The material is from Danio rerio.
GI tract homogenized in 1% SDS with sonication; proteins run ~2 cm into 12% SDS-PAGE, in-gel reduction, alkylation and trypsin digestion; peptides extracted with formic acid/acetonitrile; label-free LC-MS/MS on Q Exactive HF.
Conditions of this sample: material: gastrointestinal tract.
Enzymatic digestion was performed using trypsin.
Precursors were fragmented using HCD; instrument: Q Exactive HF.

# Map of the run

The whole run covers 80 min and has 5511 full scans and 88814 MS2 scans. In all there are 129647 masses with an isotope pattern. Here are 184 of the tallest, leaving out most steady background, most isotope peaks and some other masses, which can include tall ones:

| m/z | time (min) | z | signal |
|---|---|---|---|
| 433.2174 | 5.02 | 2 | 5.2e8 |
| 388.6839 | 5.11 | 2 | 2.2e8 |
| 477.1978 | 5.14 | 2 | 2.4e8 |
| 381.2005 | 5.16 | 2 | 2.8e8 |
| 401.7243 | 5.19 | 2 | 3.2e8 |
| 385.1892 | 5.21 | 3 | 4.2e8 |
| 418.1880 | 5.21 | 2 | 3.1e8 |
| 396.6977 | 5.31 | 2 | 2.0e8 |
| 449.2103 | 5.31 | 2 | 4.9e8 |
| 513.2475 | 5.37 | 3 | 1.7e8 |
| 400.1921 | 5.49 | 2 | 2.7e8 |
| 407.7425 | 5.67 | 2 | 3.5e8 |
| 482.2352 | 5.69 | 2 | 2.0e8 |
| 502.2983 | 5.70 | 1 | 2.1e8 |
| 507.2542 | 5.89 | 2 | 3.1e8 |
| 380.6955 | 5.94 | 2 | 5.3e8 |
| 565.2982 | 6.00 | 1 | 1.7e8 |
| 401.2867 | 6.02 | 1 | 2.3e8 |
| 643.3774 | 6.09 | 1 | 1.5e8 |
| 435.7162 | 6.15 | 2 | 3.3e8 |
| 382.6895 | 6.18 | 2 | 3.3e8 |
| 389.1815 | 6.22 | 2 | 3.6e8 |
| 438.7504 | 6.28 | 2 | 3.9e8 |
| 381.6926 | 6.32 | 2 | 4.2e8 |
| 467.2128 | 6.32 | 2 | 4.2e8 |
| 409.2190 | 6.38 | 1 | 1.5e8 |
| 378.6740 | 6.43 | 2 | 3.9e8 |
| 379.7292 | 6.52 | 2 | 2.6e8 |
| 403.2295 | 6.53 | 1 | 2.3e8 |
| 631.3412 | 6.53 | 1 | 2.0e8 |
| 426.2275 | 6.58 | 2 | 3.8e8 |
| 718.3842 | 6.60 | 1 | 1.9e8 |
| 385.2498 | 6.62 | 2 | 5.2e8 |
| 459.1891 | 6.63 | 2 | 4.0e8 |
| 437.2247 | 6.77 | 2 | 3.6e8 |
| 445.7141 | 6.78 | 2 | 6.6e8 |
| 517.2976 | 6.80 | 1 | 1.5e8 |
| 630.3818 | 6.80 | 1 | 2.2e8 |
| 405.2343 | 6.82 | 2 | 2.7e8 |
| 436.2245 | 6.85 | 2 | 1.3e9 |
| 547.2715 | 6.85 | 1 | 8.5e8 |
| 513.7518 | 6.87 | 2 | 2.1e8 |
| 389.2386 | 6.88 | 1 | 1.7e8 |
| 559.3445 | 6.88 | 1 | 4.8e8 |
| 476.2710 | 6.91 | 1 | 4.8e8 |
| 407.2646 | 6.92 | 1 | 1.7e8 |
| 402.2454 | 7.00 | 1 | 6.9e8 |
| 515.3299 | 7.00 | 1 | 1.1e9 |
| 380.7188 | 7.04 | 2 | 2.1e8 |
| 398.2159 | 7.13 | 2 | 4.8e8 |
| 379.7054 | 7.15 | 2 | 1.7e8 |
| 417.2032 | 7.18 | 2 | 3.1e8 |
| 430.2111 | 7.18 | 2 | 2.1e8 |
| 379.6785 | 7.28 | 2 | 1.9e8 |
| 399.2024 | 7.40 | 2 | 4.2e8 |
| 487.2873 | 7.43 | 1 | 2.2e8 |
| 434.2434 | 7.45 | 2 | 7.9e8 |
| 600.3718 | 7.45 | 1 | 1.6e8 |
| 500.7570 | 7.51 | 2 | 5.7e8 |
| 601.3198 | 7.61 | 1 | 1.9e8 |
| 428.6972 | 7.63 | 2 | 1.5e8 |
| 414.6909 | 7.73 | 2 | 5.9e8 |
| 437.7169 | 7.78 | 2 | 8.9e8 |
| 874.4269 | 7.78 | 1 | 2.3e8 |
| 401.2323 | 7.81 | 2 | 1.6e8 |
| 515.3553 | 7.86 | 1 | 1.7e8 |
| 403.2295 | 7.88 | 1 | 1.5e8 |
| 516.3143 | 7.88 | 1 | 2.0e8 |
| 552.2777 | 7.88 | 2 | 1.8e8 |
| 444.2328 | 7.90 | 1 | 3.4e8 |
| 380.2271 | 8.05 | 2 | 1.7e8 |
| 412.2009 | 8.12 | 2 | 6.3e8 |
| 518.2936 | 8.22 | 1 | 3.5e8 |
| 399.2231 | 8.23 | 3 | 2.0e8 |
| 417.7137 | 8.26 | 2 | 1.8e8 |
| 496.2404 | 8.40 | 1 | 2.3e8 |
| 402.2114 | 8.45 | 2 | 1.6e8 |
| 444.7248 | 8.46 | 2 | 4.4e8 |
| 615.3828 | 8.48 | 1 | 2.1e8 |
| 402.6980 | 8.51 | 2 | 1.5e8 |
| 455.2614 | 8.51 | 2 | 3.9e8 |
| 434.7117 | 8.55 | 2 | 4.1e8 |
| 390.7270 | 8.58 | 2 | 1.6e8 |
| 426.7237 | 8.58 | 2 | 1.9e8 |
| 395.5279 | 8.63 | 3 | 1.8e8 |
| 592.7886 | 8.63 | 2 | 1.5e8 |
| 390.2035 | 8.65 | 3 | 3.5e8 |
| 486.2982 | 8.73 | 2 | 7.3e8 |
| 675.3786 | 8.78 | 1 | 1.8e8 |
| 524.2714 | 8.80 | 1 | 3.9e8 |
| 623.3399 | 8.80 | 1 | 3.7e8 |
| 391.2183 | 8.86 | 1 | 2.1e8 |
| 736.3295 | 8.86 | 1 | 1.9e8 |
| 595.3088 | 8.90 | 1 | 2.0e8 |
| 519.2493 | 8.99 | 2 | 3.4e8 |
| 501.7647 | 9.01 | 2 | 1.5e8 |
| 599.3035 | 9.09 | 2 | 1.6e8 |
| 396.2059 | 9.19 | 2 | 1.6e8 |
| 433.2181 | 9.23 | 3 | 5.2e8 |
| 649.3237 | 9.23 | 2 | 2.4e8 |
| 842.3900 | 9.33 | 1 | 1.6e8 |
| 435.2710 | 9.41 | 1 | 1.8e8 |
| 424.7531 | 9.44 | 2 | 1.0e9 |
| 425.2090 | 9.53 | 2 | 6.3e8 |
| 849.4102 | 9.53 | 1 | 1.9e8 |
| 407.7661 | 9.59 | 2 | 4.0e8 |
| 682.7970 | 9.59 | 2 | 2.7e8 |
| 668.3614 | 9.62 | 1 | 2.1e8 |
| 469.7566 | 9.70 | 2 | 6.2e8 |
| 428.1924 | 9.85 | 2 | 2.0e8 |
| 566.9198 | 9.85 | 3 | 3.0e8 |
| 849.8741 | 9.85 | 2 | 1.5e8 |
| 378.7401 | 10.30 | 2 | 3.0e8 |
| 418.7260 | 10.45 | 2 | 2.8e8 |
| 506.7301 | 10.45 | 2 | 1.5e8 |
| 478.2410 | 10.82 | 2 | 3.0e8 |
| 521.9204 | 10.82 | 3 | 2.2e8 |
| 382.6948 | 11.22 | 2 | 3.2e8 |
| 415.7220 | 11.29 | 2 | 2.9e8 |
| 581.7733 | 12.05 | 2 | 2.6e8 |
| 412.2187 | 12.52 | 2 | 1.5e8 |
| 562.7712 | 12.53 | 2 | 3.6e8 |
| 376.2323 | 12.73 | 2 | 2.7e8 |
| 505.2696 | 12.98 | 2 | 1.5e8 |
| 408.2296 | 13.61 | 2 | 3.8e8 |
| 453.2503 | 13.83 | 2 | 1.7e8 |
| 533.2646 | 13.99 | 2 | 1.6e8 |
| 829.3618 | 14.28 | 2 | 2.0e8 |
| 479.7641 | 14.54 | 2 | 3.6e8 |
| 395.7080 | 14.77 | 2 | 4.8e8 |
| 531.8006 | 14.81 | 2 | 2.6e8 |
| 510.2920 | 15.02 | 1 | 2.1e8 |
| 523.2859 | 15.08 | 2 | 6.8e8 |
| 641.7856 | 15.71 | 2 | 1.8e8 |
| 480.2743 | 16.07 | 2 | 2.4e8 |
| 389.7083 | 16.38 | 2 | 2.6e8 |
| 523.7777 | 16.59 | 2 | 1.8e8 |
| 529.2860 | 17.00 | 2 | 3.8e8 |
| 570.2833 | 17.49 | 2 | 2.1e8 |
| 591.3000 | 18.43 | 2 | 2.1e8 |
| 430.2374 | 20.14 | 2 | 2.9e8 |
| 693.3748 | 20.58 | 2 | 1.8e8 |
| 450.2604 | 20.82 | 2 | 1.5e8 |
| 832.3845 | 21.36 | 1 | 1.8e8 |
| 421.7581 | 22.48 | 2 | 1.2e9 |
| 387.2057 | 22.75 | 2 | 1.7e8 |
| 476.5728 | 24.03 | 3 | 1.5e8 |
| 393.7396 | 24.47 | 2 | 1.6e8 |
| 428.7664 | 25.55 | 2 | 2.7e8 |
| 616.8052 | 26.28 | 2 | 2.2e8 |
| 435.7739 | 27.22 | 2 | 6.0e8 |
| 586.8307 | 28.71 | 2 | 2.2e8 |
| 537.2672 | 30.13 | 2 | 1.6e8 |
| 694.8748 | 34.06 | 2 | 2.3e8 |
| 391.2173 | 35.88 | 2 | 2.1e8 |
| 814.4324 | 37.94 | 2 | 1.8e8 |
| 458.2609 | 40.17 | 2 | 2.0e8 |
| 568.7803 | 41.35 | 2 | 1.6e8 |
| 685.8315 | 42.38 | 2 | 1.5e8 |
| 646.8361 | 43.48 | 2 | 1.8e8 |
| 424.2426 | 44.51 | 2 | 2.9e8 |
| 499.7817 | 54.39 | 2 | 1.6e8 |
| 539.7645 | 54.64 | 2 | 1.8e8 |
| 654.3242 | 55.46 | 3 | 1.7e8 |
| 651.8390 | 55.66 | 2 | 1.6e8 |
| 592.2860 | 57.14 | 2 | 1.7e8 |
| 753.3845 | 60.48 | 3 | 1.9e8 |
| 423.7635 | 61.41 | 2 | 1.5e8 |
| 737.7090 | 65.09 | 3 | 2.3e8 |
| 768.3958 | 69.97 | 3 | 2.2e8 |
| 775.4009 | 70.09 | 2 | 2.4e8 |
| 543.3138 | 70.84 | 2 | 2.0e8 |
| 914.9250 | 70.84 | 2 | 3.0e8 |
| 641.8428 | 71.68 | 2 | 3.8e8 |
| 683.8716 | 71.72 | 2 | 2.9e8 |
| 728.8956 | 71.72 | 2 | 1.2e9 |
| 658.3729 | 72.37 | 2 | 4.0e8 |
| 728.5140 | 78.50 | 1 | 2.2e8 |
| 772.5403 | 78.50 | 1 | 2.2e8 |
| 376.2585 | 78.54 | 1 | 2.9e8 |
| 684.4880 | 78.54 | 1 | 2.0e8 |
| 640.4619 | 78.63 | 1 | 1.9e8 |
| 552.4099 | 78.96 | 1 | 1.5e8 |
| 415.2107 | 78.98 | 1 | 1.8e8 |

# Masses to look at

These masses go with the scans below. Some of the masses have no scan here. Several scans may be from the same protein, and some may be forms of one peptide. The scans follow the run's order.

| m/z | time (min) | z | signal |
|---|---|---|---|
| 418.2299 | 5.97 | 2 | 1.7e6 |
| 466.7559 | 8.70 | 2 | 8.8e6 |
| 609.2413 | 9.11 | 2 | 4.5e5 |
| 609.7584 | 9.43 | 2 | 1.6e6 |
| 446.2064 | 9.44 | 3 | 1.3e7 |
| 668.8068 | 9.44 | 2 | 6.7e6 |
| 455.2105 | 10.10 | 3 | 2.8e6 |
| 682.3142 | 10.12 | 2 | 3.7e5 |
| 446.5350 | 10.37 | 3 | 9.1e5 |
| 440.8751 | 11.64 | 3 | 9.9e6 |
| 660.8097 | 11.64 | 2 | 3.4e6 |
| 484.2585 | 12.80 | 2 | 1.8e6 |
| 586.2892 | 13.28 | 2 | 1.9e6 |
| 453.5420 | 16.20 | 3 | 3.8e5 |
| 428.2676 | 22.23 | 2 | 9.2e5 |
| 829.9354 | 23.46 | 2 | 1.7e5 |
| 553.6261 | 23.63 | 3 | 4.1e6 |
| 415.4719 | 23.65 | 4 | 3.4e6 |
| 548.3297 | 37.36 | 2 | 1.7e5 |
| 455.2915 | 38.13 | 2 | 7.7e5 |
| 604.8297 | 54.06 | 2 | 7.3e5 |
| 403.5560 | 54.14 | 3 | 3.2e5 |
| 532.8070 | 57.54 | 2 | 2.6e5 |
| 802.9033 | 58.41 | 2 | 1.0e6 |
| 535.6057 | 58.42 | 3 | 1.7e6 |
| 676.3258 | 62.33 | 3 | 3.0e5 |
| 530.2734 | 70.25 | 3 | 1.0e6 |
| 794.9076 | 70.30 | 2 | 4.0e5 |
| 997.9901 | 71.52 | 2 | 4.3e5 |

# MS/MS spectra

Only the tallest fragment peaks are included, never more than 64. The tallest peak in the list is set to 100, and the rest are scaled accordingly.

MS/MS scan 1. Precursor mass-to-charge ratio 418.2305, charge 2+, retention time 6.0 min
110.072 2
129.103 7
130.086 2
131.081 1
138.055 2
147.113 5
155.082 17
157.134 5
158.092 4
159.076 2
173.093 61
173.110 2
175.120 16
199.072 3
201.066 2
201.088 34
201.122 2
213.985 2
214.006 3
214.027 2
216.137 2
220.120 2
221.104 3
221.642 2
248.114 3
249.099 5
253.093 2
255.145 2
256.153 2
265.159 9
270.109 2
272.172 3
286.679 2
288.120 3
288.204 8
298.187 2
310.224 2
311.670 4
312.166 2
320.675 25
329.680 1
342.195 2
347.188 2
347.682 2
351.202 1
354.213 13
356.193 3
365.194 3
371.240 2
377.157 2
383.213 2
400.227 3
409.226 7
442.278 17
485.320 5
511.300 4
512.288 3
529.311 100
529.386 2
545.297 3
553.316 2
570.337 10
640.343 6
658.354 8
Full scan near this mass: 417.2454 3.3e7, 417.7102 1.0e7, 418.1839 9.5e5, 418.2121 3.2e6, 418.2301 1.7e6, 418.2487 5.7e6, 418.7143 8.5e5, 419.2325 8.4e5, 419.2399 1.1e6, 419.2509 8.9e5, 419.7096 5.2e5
Best hit: QHQAVPR
P(correct): 90%
Protein: Protein sel-1 homolog 1 (sel1l, Q5RIK6)
Matched peaks: [(175.120, "y1 +R"), (272.172, "y2 +P"), (371.240, "y3 +V"), (442.278, "y4 +A"), (221.642, "y4^2"), (570.337, "y5 +Q"), (158.092, "y1-NH3"), (255.145, "y2-NH3"), (354.213, "y3-NH3"), (553.316, "y5-NH3"), (248.114, "b2-H2O"), (249.099, "b2-NH3"), (377.157, "b3-NH3"), (409.226, "precursor-H2O^2"), (110.072, "imm. H")]

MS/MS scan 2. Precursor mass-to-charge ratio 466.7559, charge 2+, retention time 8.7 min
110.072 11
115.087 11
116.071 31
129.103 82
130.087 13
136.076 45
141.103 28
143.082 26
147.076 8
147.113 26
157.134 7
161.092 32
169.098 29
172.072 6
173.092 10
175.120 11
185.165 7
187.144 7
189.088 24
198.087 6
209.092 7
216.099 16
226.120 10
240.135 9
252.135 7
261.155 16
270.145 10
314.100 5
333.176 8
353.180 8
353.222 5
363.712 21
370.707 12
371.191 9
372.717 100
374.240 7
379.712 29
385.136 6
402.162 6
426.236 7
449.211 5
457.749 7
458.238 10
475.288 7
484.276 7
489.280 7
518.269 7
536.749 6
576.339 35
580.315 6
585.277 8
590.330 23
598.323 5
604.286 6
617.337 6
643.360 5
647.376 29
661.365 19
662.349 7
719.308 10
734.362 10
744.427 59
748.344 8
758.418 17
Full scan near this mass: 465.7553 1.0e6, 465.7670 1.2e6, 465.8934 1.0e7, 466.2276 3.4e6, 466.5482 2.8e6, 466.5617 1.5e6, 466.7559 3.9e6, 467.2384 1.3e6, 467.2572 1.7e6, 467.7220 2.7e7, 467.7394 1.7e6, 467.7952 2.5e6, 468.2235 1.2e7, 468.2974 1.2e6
Best hit: STPATTINK
P(correct): 99%
Protein: Acetyl-CoA acetyltransferase, mitochondrial (acat1, Q6AZA0)
Matched peaks: [(147.113, "y1 +K"), (261.155, "y2 +N"), (374.240, "y3 +I"), (475.288, "y4 +T"), (576.339, "y5 +T"), (647.376, "y6 +A"), (744.427, "y7 +P"), (372.717, "y7^2"), (189.088, "b2 +ST"), (129.103, "y1-H2O"), (130.087, "y1-NH3"), (363.712, "y7-H2O^2"), (161.092, "a2"), (457.749, "precursor-H2O^2"), (252.135, "internal TPA-H2O"), (270.145, "internal TPA"), (371.191, "internal TPAT"), (484.276, "internal PATTI"), (598.323, "internal PATTIN")]

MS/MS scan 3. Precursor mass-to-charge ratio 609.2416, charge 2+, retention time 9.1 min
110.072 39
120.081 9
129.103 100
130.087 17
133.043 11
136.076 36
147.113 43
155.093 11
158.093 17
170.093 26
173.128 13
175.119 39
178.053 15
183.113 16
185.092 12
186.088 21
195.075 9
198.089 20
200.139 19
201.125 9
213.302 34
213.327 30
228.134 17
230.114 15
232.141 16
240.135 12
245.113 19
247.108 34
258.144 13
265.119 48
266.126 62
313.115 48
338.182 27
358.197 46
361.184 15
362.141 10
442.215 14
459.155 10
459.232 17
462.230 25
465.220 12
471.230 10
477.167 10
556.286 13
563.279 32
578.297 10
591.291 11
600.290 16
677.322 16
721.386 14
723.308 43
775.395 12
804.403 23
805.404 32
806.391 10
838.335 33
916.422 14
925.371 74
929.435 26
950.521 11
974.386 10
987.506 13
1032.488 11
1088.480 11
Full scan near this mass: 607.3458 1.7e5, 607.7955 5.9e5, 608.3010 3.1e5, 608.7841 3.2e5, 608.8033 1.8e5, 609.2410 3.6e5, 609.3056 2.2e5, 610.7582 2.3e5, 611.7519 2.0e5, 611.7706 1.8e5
Best hit: EYSDC(cam)TTEGR
P(correct): 99%
Protein: Protein sel-1 homolog 1 (sel1l, Q5RIK6)
Matched peaks: [(175.119, "y1 +R"), (232.141, "y2 +G"), (361.184, "y3 +E"), (462.230, "y4 +T"), (563.279, "y5 +T"), (723.308, "y6 +C(cam)"), (838.335, "y7 +D"), (925.371, "y8 +S"), (158.093, "y1-NH3"), (477.167, "b4-H2O"), (265.119, "a2"), (133.043, "imm. C(cam)"), (136.076, "imm. Y")]

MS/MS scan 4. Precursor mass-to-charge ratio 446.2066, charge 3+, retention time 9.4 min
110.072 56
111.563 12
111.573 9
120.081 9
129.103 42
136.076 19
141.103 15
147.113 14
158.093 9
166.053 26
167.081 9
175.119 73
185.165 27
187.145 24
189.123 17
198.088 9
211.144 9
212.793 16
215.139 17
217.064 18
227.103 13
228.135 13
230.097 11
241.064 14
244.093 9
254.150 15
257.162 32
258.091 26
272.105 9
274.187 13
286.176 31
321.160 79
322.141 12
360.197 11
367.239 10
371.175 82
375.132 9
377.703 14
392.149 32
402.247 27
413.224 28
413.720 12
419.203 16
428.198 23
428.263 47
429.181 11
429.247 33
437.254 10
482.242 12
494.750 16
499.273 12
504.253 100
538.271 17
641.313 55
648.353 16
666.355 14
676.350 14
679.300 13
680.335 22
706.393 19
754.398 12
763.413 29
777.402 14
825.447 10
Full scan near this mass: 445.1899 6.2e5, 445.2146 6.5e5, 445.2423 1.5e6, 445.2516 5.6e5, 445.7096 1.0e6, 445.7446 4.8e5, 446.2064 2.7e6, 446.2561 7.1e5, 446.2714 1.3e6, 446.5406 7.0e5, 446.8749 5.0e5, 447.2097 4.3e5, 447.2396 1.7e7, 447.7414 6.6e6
Best hit: M(ox)NSYAIHGSGAGR
P(correct): 99%
Protein: UPF0462 protein C4orf33 homolog (zgc:77739, Q6P2T7)
Matched peaks: [(175.119, "y1 +R"), (360.197, "y4 +GAG"), (504.253, "y6 +GS"), (641.313, "y7 +H"), (321.160, "y7^2"), (754.398, "y8 +I"), (377.703, "y8^2"), (825.447, "y9 +A"), (413.224, "y9^2"), (494.750, "y10^2 +Y"), (538.271, "y11^2 +S"), (158.093, "y1-NH3"), (198.088, "b2-CH4SO"), (322.141, "internal SYA"), (110.072, "imm. H"), (136.076, "imm. Y")]

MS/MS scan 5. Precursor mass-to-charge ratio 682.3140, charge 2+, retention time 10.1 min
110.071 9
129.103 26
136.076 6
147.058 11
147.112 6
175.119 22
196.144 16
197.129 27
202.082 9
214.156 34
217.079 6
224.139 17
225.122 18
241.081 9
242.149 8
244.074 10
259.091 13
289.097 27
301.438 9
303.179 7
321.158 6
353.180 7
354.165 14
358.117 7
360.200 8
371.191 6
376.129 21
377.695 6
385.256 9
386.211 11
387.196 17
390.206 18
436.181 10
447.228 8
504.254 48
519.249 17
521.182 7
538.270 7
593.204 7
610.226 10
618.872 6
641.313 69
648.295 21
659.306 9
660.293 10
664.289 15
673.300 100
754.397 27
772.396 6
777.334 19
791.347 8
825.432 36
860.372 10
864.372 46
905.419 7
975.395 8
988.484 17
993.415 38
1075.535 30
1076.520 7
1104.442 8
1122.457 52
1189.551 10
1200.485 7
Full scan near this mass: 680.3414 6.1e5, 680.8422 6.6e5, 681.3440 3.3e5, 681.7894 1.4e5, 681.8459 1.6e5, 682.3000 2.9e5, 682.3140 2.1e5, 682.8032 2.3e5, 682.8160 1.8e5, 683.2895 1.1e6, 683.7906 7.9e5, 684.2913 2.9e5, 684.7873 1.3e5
Compared with scan 4, the neutral mass is about 27.02 Da heavier. Recurring here: scan 4's y1, y4, y6, y7, y7^2, y8, y9 and y11^2.
Best hit: (carb)-MNSYAIHGSGAGR
P(correct): 75%
Protein: UPF0462 protein C4orf33 homolog (zgc:77739, Q6P2T7), if the peptide is right
Matched peaks: [(175.119, "y1 +R"), (303.179, "y3 +AG"), (360.200, "y4 +G"), (447.228, "y5 +S"), (504.254, "y6 +G"), (641.313, "y7 +H"), (321.158, "y7^2"), (754.397, "y8 +I"), (825.432, "y9 +A"), (1075.535, "y11 +SY"), (538.270, "y11^2"), (289.097, "b2 +(carb)-MN"), (376.129, "b3 +S"), (610.226, "b5 +YA"), (860.372, "b7 +IH"), (358.117, "b3-H2O"), (521.182, "b4-H2O"), (593.204, "b5-NH3"), (147.058, "a1"), (673.300, "precursor-H2O^2"), (202.082, "internal NS"), (436.181, "internal NSYA"), (110.071, "imm. H"), (136.076, "imm. Y")]

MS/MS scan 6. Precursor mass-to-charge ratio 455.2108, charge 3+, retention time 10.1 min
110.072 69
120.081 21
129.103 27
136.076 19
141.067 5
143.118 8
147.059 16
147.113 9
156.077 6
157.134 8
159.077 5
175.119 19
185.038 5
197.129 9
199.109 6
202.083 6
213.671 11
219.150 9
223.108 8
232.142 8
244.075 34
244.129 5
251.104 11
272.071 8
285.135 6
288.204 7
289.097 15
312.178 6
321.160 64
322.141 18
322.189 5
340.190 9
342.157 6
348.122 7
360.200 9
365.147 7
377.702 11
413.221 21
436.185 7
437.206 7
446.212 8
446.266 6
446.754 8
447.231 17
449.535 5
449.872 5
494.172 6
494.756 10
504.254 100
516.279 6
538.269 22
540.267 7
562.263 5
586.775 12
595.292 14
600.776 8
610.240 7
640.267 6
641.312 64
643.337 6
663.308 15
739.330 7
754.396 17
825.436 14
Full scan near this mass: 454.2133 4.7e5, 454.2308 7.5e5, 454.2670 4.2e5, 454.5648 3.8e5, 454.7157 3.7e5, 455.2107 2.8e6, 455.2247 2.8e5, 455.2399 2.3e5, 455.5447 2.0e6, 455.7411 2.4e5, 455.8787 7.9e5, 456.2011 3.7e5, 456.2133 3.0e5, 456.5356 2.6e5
Relative to scan 4, the neutral mass is about 27.01 Da heavier. The peaks in common include that scan's y7, y7^2, y8, y8^2, y9, y9^2, y10^2 and y11^2.
Best hit: (carb)-MNSYAIHGSGAGR
P(correct): 70%
Protein: UPF0462 protein C4orf33 homolog (zgc:77739, Q6P2T7), if the peptide is right
Matched peaks: [(175.119, "y1 +R"), (232.142, "y2 +G"), (360.200, "y4 +GA"), (447.231, "y5 +S"), (504.254, "y6 +G"), (641.312, "y7 +H"), (321.160, "y7^2"), (754.396, "y8 +I"), (377.702, "y8^2"), (825.436, "y9 +A"), (413.221, "y9^2"), (494.756, "y10^2 +Y"), (538.269, "y11^2 +S"), (595.292, "y12^2 +N"), (289.097, "b2 +(carb)-MN"), (586.775, "y12-NH3^2"), (272.071, "b2-NH3"), (147.059, "a1"), (449.535, "precursor-NH3^3"), (202.083, "internal NS"), (223.108, "internal SY-CO"), (251.104, "internal SY"), (322.141, "internal SYA"), (322.189, "internal AIH"), (365.147, "internal NSY"), (436.185, "internal NSYA"), (110.072, "imm. H"), (136.076, "imm. Y"), (449.872, "precursor-NH3^3 iso1")]

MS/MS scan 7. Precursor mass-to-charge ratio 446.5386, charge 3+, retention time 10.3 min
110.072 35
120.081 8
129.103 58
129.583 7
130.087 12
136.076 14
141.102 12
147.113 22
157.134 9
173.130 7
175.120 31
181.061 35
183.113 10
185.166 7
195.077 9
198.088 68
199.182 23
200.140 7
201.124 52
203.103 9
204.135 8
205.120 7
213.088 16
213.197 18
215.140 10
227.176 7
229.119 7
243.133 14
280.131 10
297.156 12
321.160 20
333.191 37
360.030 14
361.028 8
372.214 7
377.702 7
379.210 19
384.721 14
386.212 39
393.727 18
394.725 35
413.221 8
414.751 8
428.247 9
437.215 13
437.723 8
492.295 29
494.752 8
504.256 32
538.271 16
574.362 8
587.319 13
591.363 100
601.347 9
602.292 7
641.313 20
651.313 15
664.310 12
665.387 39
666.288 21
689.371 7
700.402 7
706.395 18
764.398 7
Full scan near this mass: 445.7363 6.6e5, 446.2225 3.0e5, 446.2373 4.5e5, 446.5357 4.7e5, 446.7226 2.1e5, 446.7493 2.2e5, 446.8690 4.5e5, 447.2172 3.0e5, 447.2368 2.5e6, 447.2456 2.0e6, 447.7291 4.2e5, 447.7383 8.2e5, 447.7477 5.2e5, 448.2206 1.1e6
Best hit: M(ox)NSYAIHGSGAGR as its M+1 isotope
P(correct): 45%
Not ruled out: M(ox)N(deam)SYAIHGSGAGR (30%)
Protein: UPF0462 protein C4orf33 homolog (zgc:77739, Q6P2T7), if the peptide is right
Matched peaks under the best match: [(175.120, "y1 +R"), (504.256, "y6"), (641.313, "y7 +H"), (321.160, "y7^2"), (377.702, "y8^2 +I"), (413.221, "y9^2 +A"), (494.752, "y10^2 +Y"), (538.271, "y11^2 +S"), (198.088, "b2-CH4SO"), (110.072, "imm. H"), (136.076, "imm. Y")]

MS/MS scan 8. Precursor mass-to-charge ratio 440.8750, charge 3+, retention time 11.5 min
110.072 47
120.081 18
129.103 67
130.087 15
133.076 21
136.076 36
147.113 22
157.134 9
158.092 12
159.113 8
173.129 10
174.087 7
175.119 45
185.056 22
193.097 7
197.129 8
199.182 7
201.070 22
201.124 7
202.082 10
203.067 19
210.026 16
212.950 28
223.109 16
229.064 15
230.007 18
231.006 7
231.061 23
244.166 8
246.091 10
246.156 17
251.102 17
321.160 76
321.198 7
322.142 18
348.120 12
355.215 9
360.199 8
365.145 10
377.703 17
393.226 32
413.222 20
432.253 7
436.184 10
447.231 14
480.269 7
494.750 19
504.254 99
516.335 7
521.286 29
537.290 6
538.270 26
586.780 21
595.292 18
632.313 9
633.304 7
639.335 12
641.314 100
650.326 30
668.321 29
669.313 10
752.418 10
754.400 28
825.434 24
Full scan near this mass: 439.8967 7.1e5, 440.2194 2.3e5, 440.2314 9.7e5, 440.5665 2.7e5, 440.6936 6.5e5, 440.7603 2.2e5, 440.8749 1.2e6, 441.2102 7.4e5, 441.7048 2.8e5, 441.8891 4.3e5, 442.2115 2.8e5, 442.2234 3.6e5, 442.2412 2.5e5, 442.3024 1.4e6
Compared with scan 4, the neutral mass is about 15.99 Da lighter. The peaks in common include scan 4's y7, y7^2, y8, y8^2, y9, y9^2, y10^2 and y11^2.
Best hit: MNSYAIHGSGAGR
P(correct): 99%
Protein: UPF0462 protein C4orf33 homolog (zgc:77739, Q6P2T7)
Matched peaks: [(175.119, "y1 +R"), (360.199, "y4 +GAG"), (447.231, "y5 +S"), (504.254, "y6 +G"), (641.314, "y7 +H"), (321.160, "y7^2"), (754.400, "y8 +I"), (377.703, "y8^2"), (825.434, "y9 +A"), (413.222, "y9^2"), (494.750, "y10^2 +Y"), (538.270, "y11^2 +S"), (595.292, "y12^2 +N"), (246.091, "b2 +MN"), (158.092, "y1-NH3"), (586.780, "y12-NH3^2"), (229.064, "b2-NH3"), (174.087, "internal NS-CO"), (202.082, "internal NS"), (223.109, "internal SY-CO"), (251.102, "internal SY"), (322.142, "internal SYA"), (365.145, "internal NSY"), (436.184, "internal NSYA"), (110.072, "imm. H"), (136.076, "imm. Y")]

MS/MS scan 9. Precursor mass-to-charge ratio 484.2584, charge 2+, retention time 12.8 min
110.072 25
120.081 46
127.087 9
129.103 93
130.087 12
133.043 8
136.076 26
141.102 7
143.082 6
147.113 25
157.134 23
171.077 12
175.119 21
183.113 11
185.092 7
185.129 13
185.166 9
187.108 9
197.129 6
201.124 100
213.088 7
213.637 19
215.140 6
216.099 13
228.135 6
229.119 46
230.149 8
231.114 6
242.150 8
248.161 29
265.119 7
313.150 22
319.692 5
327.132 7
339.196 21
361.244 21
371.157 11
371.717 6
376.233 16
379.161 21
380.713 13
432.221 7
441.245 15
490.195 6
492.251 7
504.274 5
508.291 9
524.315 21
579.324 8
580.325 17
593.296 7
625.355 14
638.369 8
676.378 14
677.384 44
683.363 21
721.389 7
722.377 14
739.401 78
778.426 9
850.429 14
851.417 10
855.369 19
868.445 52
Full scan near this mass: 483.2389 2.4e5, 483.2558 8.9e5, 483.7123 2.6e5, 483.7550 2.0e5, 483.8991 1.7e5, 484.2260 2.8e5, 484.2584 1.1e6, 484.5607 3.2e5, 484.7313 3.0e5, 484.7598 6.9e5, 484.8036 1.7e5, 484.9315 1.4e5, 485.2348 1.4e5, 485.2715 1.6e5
Best hit: VENTYITK
P(correct): 99%
Protein: Ectonucleotide pyrophosphatase/phosphodiesterase family member 5 isoform X1 (enpp5, A0ACD6B7X4)
Matched peaks: [(147.113, "y1 +K"), (248.161, "y2 +T"), (361.244, "y3 +I"), (625.355, "y5 +TY"), (739.401, "y6 +N"), (868.445, "y7 +E"), (229.119, "b2 +VE"), (129.103, "y1-H2O"), (130.087, "y1-NH3"), (230.149, "y2-H2O"), (721.389, "y6-H2O"), (722.377, "y6-NH3"), (850.429, "y7-H2O"), (851.417, "y7-NH3"), (201.124, "a2"), (197.129, "internal IT-H2O"), (215.140, "internal IT"), (216.099, "internal NT"), (265.119, "internal TY"), (379.161, "internal NTY"), (136.076, "imm. Y")]

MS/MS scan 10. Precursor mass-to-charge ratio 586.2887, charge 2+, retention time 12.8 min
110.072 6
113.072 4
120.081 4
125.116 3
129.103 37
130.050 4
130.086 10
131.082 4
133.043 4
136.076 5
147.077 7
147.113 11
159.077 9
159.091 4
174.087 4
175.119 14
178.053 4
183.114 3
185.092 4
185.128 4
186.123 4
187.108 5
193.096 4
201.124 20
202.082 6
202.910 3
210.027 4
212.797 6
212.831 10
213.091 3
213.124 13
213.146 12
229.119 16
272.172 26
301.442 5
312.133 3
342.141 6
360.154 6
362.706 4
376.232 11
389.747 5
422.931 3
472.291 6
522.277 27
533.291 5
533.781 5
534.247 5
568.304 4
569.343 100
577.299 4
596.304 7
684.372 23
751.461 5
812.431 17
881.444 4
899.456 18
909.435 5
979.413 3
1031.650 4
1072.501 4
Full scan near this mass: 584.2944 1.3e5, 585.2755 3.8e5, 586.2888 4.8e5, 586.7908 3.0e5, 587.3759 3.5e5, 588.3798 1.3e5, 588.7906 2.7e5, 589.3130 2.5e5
Best hit: ASNSQDPSLPR
P(correct): 99%
Protein: Gamma-secretase subunit APH-1 (zgc:114200, Q4V8Q7)
Matched peaks: [(175.119, "y1 +R"), (272.172, "y2 +P"), (472.291, "y4 +SL"), (569.343, "y5 +P"), (684.372, "y6 +D"), (812.431, "y7 +Q"), (899.456, "y8 +S"), (159.077, "b2 +AS"), (360.154, "b4 +NS"), (881.444, "y8-H2O"), (342.141, "b4-H2O"), (131.082, "a2"), (174.087, "internal SN-CO"), (183.114, "internal SL-H2O"), (185.092, "internal PS"), (201.124, "internal SL"), (202.082, "internal SN")]

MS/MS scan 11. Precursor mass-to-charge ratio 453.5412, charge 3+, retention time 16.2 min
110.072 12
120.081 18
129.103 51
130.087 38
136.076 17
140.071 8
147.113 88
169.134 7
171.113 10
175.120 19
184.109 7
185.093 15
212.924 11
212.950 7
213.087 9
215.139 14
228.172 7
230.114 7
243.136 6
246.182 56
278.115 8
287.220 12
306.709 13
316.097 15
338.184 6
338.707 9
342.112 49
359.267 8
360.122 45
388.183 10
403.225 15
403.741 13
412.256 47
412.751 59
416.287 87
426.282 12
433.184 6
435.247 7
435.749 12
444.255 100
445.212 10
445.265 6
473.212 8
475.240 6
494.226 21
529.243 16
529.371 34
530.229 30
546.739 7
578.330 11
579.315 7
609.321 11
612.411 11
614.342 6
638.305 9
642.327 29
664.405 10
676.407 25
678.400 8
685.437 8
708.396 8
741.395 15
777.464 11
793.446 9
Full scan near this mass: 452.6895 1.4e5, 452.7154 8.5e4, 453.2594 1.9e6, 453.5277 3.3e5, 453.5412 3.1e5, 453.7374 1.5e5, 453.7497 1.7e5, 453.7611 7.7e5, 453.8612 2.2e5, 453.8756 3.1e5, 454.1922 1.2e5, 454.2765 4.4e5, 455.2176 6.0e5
Best hit: EEIPDHYHYR
P(correct): 90%
Protein: Ectonucleotide pyrophosphatase/phosphodiesterase family member 5 isoform X1 (enpp5, A0ACD6B7X4)
Matched peaks: [(175.120, "y1 +R"), (338.184, "y2 +Y"), (475.240, "y3 +H"), (638.305, "y4 +Y"), (388.183, "y5^2 +H"), (494.226, "y7^2 +PD"), (110.072, "imm. H"), (136.076, "imm. Y")]

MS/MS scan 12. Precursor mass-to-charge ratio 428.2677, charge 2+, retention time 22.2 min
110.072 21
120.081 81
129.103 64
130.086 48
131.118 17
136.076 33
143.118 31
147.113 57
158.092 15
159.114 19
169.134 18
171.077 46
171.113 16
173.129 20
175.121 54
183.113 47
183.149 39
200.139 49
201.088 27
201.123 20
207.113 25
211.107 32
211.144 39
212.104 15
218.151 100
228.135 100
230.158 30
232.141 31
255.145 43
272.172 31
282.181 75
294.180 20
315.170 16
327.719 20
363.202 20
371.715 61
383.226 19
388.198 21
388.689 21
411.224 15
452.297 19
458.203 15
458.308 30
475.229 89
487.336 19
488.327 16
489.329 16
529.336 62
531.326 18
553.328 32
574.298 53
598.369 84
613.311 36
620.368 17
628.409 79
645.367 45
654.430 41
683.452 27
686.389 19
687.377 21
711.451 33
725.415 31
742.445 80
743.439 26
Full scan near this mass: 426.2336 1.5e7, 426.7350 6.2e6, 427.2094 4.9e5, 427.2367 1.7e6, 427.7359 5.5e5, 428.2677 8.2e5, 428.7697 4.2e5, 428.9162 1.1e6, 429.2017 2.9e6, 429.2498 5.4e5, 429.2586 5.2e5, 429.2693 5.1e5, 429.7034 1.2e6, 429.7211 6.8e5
Best hit: LNVTPLAK
P(correct): 99%
Protein: Acetyl-CoA acetyltransferase, mitochondrial (acat1, Q6AZA0)
Matched peaks: [(147.113, "y1 +K"), (218.151, "y2 +A"), (529.336, "y5 +TPL"), (628.409, "y6 +V"), (742.445, "y7 +N"), (228.135, "b2 +LN"), (129.103, "y1-H2O"), (130.086, "y1-NH3"), (201.123, "y2-NH3"), (725.415, "y7-NH3"), (211.107, "b2-NH3"), (411.224, "b4-NH3"), (200.139, "a2"), (282.181, "internal PLA")]
Probably co-isolated: RIVTQLVNEGR, charge 3, m/z 428.92; its peaks: y1 175.121, y2 232.141, y4 475.229, y5 574.298, b5 598.369, y6 687.377, b6 711.451

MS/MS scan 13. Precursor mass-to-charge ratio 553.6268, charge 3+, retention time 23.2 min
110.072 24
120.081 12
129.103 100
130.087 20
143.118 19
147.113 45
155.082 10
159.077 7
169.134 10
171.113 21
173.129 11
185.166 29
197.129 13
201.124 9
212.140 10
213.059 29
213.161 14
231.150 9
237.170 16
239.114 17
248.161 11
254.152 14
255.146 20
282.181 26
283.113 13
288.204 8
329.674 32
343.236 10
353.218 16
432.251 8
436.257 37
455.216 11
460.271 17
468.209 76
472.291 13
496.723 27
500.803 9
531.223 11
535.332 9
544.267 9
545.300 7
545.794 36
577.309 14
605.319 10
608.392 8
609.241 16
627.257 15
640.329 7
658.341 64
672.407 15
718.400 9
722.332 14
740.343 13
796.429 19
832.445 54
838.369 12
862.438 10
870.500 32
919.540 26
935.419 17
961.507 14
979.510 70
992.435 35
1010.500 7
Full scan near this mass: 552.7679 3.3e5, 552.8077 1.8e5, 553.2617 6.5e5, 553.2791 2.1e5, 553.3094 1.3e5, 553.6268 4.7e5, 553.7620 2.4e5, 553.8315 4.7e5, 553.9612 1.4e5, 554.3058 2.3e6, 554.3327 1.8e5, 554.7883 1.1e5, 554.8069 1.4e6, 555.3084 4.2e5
Best hit: HTWDSLPVDHKPVK
P(correct): 90%
Protein: UPF0462 protein C4orf33 homolog (zgc:77739, Q6P2T7)
Matched peaks: [(147.113, "y1 +K"), (343.236, "y3 +PV"), (608.392, "y5 +HK"), (919.540, "y8 +PVD"), (460.271, "y8^2"), (239.114, "b2 +HT"), (627.257, "b5 +WDS"), (740.343, "b6 +L"), (129.103, "y1-H2O"), (130.087, "y1-NH3"), (609.241, "b5-H2O"), (722.332, "b6-H2O"), (110.072, "imm. H")]
Probably co-isolated: KFNIEETVK, charge 2, m/z 554.31; its peaks: y5 605.319, y6 718.400, y7 832.445, b7 862.438, b8 961.507, y8 979.510

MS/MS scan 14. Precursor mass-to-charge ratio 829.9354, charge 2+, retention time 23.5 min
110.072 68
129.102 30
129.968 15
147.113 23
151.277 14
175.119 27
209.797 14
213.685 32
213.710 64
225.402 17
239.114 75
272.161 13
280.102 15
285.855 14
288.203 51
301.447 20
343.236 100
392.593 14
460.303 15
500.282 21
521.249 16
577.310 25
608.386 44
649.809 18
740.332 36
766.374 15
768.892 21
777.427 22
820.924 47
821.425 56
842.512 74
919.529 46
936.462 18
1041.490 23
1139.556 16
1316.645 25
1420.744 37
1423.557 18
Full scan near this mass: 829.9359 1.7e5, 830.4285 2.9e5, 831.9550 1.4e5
The same neutral mass as scan 13, in a different charge state and at about the same time. Shared peaks include scan 13's b2, b6, y1, y3, y5 and y8.
Best hit: HTWDSLPVDHKPVK
P(correct): 90%
Protein: UPF0462 protein C4orf33 homolog (zgc:77739, Q6P2T7)
Matched peaks: [(147.113, "y1 +K"), (343.236, "y3 +PV"), (608.386, "y5 +HK"), (919.529, "y8 +PVD"), (1420.744, "y12"), (239.114, "b2 +HT"), (740.332, "b6"), (936.462, "b8 +PV"), (1316.645, "b11 +DHK"), (129.102, "y1-H2O"), (649.809, "b11-H2O^2"), (820.924, "precursor-H2O^2"), (821.425, "precursor-NH3^2"), (577.310, "internal PVDHK"), (110.072, "imm. H")]

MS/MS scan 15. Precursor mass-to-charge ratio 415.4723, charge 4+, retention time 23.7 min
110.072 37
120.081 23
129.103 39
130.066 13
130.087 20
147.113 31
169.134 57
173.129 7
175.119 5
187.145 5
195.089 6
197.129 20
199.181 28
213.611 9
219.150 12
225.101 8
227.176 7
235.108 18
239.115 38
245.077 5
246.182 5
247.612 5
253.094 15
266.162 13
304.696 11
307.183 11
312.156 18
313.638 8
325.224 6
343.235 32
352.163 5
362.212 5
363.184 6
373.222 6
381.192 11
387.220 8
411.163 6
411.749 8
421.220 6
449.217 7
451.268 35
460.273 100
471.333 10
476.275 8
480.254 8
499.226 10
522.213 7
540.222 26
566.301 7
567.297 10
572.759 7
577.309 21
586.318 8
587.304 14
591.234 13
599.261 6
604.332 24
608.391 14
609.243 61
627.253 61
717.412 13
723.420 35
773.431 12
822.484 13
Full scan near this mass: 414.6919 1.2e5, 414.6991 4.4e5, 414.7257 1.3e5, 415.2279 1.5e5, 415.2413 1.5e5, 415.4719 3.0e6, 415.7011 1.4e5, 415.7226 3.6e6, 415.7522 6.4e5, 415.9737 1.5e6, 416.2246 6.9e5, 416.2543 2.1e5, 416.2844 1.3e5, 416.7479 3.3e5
The same neutral mass as scan 13, in a different charge state and at about the same time. Recurring here: that scan's b2, b5, y1, y3, y5 and y8^2.
Best hit: HTWDSLPVDHKPVK
P(correct): 99%
Protein: UPF0462 protein C4orf33 homolog (zgc:77739, Q6P2T7)
Matched peaks: [(147.113, "y1 +K"), (246.182, "y2 +V"), (343.235, "y3 +P"), (471.333, "y4 +K"), (608.391, "y5 +H"), (304.696, "y5^2"), (723.420, "y6 +D"), (362.212, "y6^2"), (822.484, "y7 +V"), (411.749, "y7^2"), (460.273, "y8^2 +P"), (307.183, "y8^3"), (239.115, "b2 +HT"), (540.222, "b4 +WD"), (627.253, "b5 +S"), (129.103, "y1-H2O"), (130.087, "y1-NH3"), (325.224, "y3-H2O"), (451.268, "y8-H2O^2"), (522.213, "b4-H2O"), (609.243, "b5-H2O"), (599.261, "a5"), (169.134, "internal PV-CO"), (197.129, "internal PV"), (225.101, "internal DH-CO"), (253.094, "internal DH"), (266.162, "internal HK"), (312.156, "internal PVD"), (352.163, "internal VDH"), (381.192, "internal DHK"), (449.217, "internal PVDH"), (577.309, "internal PVDHK"), (110.072, "imm. H")]

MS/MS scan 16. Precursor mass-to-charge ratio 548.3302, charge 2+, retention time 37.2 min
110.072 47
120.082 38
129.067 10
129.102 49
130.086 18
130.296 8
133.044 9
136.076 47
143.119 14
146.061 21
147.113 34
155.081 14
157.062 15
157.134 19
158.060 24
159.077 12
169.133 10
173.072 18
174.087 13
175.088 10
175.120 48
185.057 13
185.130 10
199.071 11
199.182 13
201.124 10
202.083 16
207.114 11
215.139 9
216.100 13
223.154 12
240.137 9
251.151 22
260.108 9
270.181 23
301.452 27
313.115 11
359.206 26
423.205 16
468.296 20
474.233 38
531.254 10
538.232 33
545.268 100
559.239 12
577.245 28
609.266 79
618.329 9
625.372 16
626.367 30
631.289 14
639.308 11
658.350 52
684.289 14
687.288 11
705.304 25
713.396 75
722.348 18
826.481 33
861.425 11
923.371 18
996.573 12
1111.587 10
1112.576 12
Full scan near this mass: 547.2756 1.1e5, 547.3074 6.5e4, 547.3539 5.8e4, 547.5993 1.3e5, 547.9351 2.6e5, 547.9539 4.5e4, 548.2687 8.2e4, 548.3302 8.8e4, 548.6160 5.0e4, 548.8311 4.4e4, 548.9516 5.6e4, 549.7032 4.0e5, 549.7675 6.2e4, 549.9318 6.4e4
Best hit: VGLISTGPPVR
P(correct): 99%
Protein: Aminomethyltransferase (amt, Q5XJA4)
Matched peaks: [(175.120, "y1 +R"), (468.296, "y4 +PPV"), (626.367, "y6 +TG"), (713.396, "y7 +S"), (826.481, "y8 +I"), (996.573, "y10 +GL"), (270.181, "b3 +VGL"), (129.102, "a2")]

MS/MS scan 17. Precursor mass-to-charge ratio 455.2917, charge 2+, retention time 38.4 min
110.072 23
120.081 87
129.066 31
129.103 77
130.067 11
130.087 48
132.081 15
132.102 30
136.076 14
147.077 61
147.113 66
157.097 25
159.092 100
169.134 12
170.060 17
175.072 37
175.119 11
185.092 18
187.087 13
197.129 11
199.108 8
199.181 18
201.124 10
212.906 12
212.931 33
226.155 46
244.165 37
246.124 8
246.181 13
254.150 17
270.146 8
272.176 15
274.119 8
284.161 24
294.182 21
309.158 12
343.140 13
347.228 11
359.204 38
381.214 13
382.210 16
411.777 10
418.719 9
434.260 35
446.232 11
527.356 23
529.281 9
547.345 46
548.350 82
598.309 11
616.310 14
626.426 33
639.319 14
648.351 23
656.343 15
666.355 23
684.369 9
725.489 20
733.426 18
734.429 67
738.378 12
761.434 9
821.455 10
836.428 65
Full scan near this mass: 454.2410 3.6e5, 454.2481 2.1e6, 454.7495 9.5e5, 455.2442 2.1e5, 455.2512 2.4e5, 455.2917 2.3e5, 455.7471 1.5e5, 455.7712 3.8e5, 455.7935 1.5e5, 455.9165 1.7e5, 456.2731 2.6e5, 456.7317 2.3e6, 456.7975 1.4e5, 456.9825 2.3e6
Best hit: SPVVGILPK
P(correct): 99%
Protein: Ectonucleotide pyrophosphatase/phosphodiesterase family member 5 isoform X1 (enpp5, A0ACD6B7X4)
Matched peaks: [(147.113, "y1 +K"), (244.165, "y2 +P"), (527.356, "y5 +GIL"), (626.426, "y6 +V"), (725.489, "y7 +V"), (411.777, "y8^2 +P"), (185.092, "b2 +SP"), (284.161, "b3 +V"), (129.103, "y1-H2O"), (130.087, "y1-NH3"), (226.155, "y2-H2O"), (157.097, "a2")]

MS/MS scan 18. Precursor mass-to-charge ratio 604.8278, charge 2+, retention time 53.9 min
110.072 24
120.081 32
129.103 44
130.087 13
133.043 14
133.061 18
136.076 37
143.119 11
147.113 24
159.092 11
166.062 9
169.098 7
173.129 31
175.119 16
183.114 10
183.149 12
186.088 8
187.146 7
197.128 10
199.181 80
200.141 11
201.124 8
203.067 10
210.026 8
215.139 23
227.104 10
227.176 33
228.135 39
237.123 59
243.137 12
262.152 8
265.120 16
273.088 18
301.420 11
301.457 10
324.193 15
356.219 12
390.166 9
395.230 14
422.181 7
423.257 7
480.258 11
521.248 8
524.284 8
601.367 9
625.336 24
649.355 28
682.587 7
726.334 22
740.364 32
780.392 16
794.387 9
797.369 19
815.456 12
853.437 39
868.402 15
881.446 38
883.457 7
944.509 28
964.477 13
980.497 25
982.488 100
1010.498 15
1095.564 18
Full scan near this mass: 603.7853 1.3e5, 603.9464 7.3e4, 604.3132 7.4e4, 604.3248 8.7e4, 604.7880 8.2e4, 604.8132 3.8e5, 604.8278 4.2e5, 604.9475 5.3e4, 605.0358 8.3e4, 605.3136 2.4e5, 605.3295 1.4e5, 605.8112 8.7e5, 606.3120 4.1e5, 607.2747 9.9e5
Best hit: IIELDTYVSR
P(correct): 99%
Protein: Ectonucleotide pyrophosphatase/phosphodiesterase family member 5 isoform X1 (enpp5, A0ACD6B7X4)
Matched peaks: [(175.119, "y1 +R"), (262.152, "y2 +S"), (524.284, "y4 +YV"), (625.336, "y5 +T"), (740.364, "y6 +D"), (853.437, "y7 +L"), (982.488, "y8 +E"), (1095.564, "y9 +I"), (227.176, "b2 +II"), (356.219, "b3 +E"), (964.477, "y8-H2O"), (199.181, "a2"), (136.076, "imm. Y")]

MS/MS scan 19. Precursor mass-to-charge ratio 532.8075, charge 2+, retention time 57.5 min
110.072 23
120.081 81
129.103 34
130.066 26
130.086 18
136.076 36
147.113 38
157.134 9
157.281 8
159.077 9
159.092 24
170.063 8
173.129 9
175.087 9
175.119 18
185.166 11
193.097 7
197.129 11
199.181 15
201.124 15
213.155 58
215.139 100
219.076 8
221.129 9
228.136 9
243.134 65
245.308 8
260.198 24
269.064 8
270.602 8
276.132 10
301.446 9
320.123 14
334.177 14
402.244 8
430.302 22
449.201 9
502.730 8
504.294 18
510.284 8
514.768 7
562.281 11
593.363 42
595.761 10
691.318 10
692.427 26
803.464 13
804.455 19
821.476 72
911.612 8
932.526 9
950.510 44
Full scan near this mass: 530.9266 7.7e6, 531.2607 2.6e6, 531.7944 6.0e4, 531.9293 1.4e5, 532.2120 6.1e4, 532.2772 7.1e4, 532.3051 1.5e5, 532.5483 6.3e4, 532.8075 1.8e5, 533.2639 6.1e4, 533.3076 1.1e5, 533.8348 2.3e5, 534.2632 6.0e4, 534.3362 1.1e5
Best hit: LEEVYGLLK as its M+1 isotope
P(correct): 99%
Protein: Ectonucleotide pyrophosphatase/phosphodiesterase family member 5 isoform X1 (enpp5, A0ACD6B7X4)
Matched peaks: [(147.113, "y1 +K"), (260.198, "y2 +L"), (430.302, "y4 +GL"), (593.363, "y5 +Y"), (692.427, "y6 +V"), (821.476, "y7 +E"), (950.510, "y8 +E"), (243.134, "b2 +LE"), (691.318, "b6"), (129.103, "y1-H2O"), (130.086, "y1-NH3"), (803.464, "y7-H2O"), (804.455, "y7-NH3"), (402.244, "y7-H2O^2"), (932.526, "y8-H2O"), (215.139, "a2"), (334.177, "internal YGL"), (449.201, "internal EVYG"), (136.076, "imm. Y")]

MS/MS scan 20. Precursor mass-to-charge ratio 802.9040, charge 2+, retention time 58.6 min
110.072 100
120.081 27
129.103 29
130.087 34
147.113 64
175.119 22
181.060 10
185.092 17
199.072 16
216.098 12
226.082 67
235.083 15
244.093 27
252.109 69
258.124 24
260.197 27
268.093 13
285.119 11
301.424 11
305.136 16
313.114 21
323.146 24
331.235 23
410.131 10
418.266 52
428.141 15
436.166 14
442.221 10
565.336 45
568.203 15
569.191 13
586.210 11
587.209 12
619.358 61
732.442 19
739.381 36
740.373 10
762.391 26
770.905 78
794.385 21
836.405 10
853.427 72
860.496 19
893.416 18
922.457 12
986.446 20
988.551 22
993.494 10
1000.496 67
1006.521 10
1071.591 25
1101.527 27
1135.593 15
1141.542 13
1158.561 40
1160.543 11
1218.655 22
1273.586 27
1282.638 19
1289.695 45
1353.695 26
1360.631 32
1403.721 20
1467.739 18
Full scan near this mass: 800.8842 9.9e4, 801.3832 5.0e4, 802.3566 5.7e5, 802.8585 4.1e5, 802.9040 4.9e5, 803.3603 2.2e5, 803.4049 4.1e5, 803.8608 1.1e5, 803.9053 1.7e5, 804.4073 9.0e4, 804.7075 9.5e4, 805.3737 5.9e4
Best hit: HNAFM(ox)QQLPLSFR
P(correct): 99%
Protein: UPF0462 protein C4orf33 homolog (zgc:77739, Q6P2T7)
Matched peaks: [(175.119, "y1 +R"), (619.358, "y5"), (732.442, "y6 +L"), (860.496, "y7 +Q"), (988.551, "y8 +Q"), (1135.593, "y9 +M(ox)"), (1282.638, "y10 +F"), (1353.695, "y11 +A"), (1467.739, "y12 +N"), (252.109, "b2 +HN"), (323.146, "b3 +A"), (986.446, "b8"), (1071.591, "y9-CH4SO"), (1218.655, "y10-CH4SO"), (1289.695, "y11-CH4SO"), (235.083, "b2-NH3"), (305.136, "b3-H2O"), (922.457, "b8-CH4SO"), (770.905, "precursor-CH4SO^2"), (794.385, "precursor-NH3^2"), (110.072, "imm. H"), (120.081, "imm. F")]

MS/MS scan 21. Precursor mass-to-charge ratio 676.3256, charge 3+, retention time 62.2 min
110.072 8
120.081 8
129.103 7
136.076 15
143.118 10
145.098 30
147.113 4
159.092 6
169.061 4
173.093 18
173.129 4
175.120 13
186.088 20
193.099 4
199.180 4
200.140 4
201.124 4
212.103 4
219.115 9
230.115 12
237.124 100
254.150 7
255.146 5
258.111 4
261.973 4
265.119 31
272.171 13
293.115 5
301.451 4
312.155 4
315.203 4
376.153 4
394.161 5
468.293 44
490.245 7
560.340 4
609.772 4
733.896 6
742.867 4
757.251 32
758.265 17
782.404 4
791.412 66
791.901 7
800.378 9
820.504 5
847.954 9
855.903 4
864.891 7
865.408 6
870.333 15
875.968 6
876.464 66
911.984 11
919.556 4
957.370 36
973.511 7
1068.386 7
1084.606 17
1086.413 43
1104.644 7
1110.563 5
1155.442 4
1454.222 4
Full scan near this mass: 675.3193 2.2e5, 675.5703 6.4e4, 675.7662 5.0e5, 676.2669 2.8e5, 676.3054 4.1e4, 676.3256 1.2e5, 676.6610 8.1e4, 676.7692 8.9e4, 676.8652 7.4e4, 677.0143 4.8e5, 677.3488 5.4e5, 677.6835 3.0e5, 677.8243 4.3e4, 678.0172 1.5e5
Best hit: ANIEDSTWHGEALLPW(diox)R
P(correct): 35%
Protein: UPF0462 protein C4orf33 homolog (zgc:77739, Q6P2T7), if the peptide is right
Matched peaks: [(175.120, "y1 +R"), (490.245, "y3 +PW(diox)"), (973.511, "y8"), (1110.563, "y9 +H"), (742.867, "y12^2 +STW"), (800.378, "y13^2 +D"), (864.891, "y14^2 +E"), (186.088, "b2 +AN"), (855.903, "y14-H2O^2"), (169.061, "b2-NH3"), (110.072, "imm. H"), (159.092, "imm. W")]

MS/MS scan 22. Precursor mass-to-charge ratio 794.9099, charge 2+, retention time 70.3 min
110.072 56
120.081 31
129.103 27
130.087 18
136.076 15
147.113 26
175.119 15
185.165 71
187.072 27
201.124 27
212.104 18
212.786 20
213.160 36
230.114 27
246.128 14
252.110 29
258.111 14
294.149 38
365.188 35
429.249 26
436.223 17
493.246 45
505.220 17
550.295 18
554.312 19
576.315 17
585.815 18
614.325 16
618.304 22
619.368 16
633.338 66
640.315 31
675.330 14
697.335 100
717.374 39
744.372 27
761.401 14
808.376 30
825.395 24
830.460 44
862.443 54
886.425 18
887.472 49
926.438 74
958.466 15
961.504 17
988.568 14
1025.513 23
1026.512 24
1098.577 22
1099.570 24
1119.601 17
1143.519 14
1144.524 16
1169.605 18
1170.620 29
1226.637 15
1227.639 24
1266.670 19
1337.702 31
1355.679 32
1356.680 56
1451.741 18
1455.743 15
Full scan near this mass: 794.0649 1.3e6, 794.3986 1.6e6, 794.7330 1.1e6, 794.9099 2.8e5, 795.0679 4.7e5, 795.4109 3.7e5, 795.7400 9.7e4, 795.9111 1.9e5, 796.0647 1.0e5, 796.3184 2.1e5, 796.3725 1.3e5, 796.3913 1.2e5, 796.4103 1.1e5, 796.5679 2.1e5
Against scan 20, this peptide measures about 15.99 Da lighter. Shared peaks include that scan's b2, y1 and y8. Shifted by that mass: scan 20's y9 to 1119.601, y10 to 1266.670, y11 to 1337.702, y12 to 1451.741.
Best hit: HNAFMQQLPLSFR
P(correct): 99%
Protein: UPF0462 protein C4orf33 homolog (zgc:77739, Q6P2T7)
Matched peaks: [(175.119, "y1 +R"), (988.568, "y8"), (1119.601, "y9 +M"), (1266.670, "y10 +F"), (1337.702, "y11 +A"), (1451.741, "y12 +N"), (252.110, "b2 +HN"), (717.374, "y12-H2O^2"), (110.072, "imm. H"), (120.081, "imm. F")]
Probably co-isolated: VIGFHYLGPNAGEVTQGFGAAM(ox)K, charge 3, m/z 794.06; its peaks: y1 147.113, b2 213.160, y2 294.149, y3 365.188, y4 436.223, y5 493.246, b5 554.312, y6 640.315, y7 697.335, y8 825.395, b7 830.460, y9 926.438, y10 1025.513, b10 1098.577, b11 1169.605, b12 1226.637, b13 1355.679

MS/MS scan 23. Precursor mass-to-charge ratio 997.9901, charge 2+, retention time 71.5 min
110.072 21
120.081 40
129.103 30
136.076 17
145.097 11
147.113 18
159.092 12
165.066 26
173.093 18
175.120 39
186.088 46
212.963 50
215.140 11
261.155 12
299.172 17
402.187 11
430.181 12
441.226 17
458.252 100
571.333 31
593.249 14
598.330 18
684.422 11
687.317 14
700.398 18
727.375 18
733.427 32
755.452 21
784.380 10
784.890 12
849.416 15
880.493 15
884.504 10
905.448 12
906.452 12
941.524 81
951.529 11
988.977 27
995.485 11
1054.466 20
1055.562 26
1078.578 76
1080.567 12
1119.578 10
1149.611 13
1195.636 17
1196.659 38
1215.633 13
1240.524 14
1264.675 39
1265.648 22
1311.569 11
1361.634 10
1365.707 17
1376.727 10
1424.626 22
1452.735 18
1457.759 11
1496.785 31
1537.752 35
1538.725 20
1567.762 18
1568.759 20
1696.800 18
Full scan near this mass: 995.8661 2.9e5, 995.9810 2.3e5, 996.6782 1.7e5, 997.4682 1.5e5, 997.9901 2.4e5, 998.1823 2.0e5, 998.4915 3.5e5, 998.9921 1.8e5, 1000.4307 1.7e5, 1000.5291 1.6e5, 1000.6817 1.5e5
Best hit: ANIEDSTWHGEALLPWR
P(correct): 99%
Protein: UPF0462 protein C4orf33 homolog (zgc:77739, Q6P2T7)
Matched peaks: [(175.120, "y1 +R"), (458.252, "y3 +PW"), (571.333, "y4 +L"), (684.422, "y5 +L"), (755.452, "y6 +A"), (884.504, "y7 +E"), (941.524, "y8 +G"), (1078.578, "y9 +H"), (1264.675, "y10 +W"), (1365.707, "y11 +T"), (1452.735, "y12 +S"), (1567.762, "y13 +D"), (784.380, "y13^2"), (1696.800, "y14 +E"), (905.448, "y15^2 +I"), (186.088, "b2 +AN"), (299.172, "b3 +I"), (1054.466, "b9"), (1240.524, "b11 +GE"), (1311.569, "b12 +A"), (1424.626, "b13 +L"), (1537.752, "b14 +L"), (441.226, "y3-NH3"), (988.977, "precursor-H2O^2"), (110.072, "imm. H"), (159.092, "imm. W"), (1568.759, "y13 iso1")]

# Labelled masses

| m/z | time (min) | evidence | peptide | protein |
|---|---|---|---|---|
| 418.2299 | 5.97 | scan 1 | QHQAVPR | sel1l |
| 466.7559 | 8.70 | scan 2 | STPATTINK | acat1 |
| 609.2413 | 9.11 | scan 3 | EYSDC(cam)TTEGR | sel1l |
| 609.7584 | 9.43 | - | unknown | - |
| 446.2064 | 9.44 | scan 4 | M(ox)NSYAIHGSGAGR | zgc:77739 |
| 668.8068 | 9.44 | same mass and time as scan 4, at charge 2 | M(ox)NSYAIHGSGAGR | zgc:77739 |
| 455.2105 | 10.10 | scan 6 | (carb)-MNSYAIHGSGAGR (uncertain) | zgc:77739, if the peptide is right |
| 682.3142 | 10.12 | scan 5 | (carb)-MNSYAIHGSGAGR (uncertain) | zgc:77739, if the peptide is right |
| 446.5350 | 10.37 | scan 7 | M(ox)NSYAIHGSGAGR as its M+1 isotope (only a guess) | zgc:77739, if the peptide is right |
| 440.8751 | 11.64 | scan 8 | MNSYAIHGSGAGR | zgc:77739 |
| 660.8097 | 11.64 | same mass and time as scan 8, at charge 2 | MNSYAIHGSGAGR | zgc:77739 |
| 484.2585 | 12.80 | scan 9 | VENTYITK | enpp5 |
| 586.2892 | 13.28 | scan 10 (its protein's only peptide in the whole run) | ASNSQDPSLPR | Gamma-secretase subunit APH-1 (Q4V8Q7) (rests on one peptide) |
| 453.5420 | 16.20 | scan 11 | EEIPDHYHYR | enpp5 |
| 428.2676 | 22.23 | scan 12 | LNVTPLAK | acat1 |
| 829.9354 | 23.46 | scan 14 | HTWDSLPVDHKPVK | zgc:77739 |
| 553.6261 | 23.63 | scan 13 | HTWDSLPVDHKPVK | zgc:77739 |
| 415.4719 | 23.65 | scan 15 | HTWDSLPVDHKPVK | zgc:77739 |
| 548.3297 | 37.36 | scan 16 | VGLISTGPPVR | amt |
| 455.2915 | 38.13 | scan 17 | SPVVGILPK | enpp5 |
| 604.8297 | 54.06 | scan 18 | IIELDTYVSR | enpp5 |
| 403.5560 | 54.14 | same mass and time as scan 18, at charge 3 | IIELDTYVSR | enpp5 |
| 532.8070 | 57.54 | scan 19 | LEEVYGLLK as its M+1 isotope | enpp5 |
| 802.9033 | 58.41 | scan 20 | HNAFM(ox)QQLPLSFR | zgc:77739 |
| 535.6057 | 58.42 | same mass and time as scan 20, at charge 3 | HNAFM(ox)QQLPLSFR | zgc:77739 |
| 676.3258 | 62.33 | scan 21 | ANIEDSTWHGEALLPW(diox)R (only a guess) | zgc:77739, if the peptide is right |
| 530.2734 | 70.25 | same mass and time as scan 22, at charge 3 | HNAFMQQLPLSFR | zgc:77739 |
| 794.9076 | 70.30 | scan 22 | HNAFMQQLPLSFR | zgc:77739 |
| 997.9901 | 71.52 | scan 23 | ANIEDSTWHGEALLPWR | zgc:77739 |

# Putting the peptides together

- Scans 1 and 3: 2 peptides of Protein sel-1 homolog 1 (sel1l, Q5RIK6). These scans cover residues 120-129 and 748-754 of its 776 residues.
- Scans 2 and 12: 2 peptides of Acetyl-CoA acetyltransferase, mitochondrial (acat1, Q6AZA0). These scans cover residues 109-117 and 297-304 of its 420 residues.
- Scans 4, 8, 13, 14, 15, 20, 22 and 23: 4 peptides of UPF0462 protein C4orf33 homolog (zgc:77739, Q6P2T7). These scans cover residues 7-20, 94-123 and 132-144 of its 197 residues. Scans 5, 6, 7 and 21 may belong here too.
- Scans 9, 11, 17, 18 and 19: 5 peptides of Ectonucleotide pyrophosphatase/phosphodiesterase family member 5 isoform X1 (enpp5, A0ACD6B7X4). These scans cover residues 66-73, 251-260, 269-277, 281-289 and 301-310 of its 473 residues.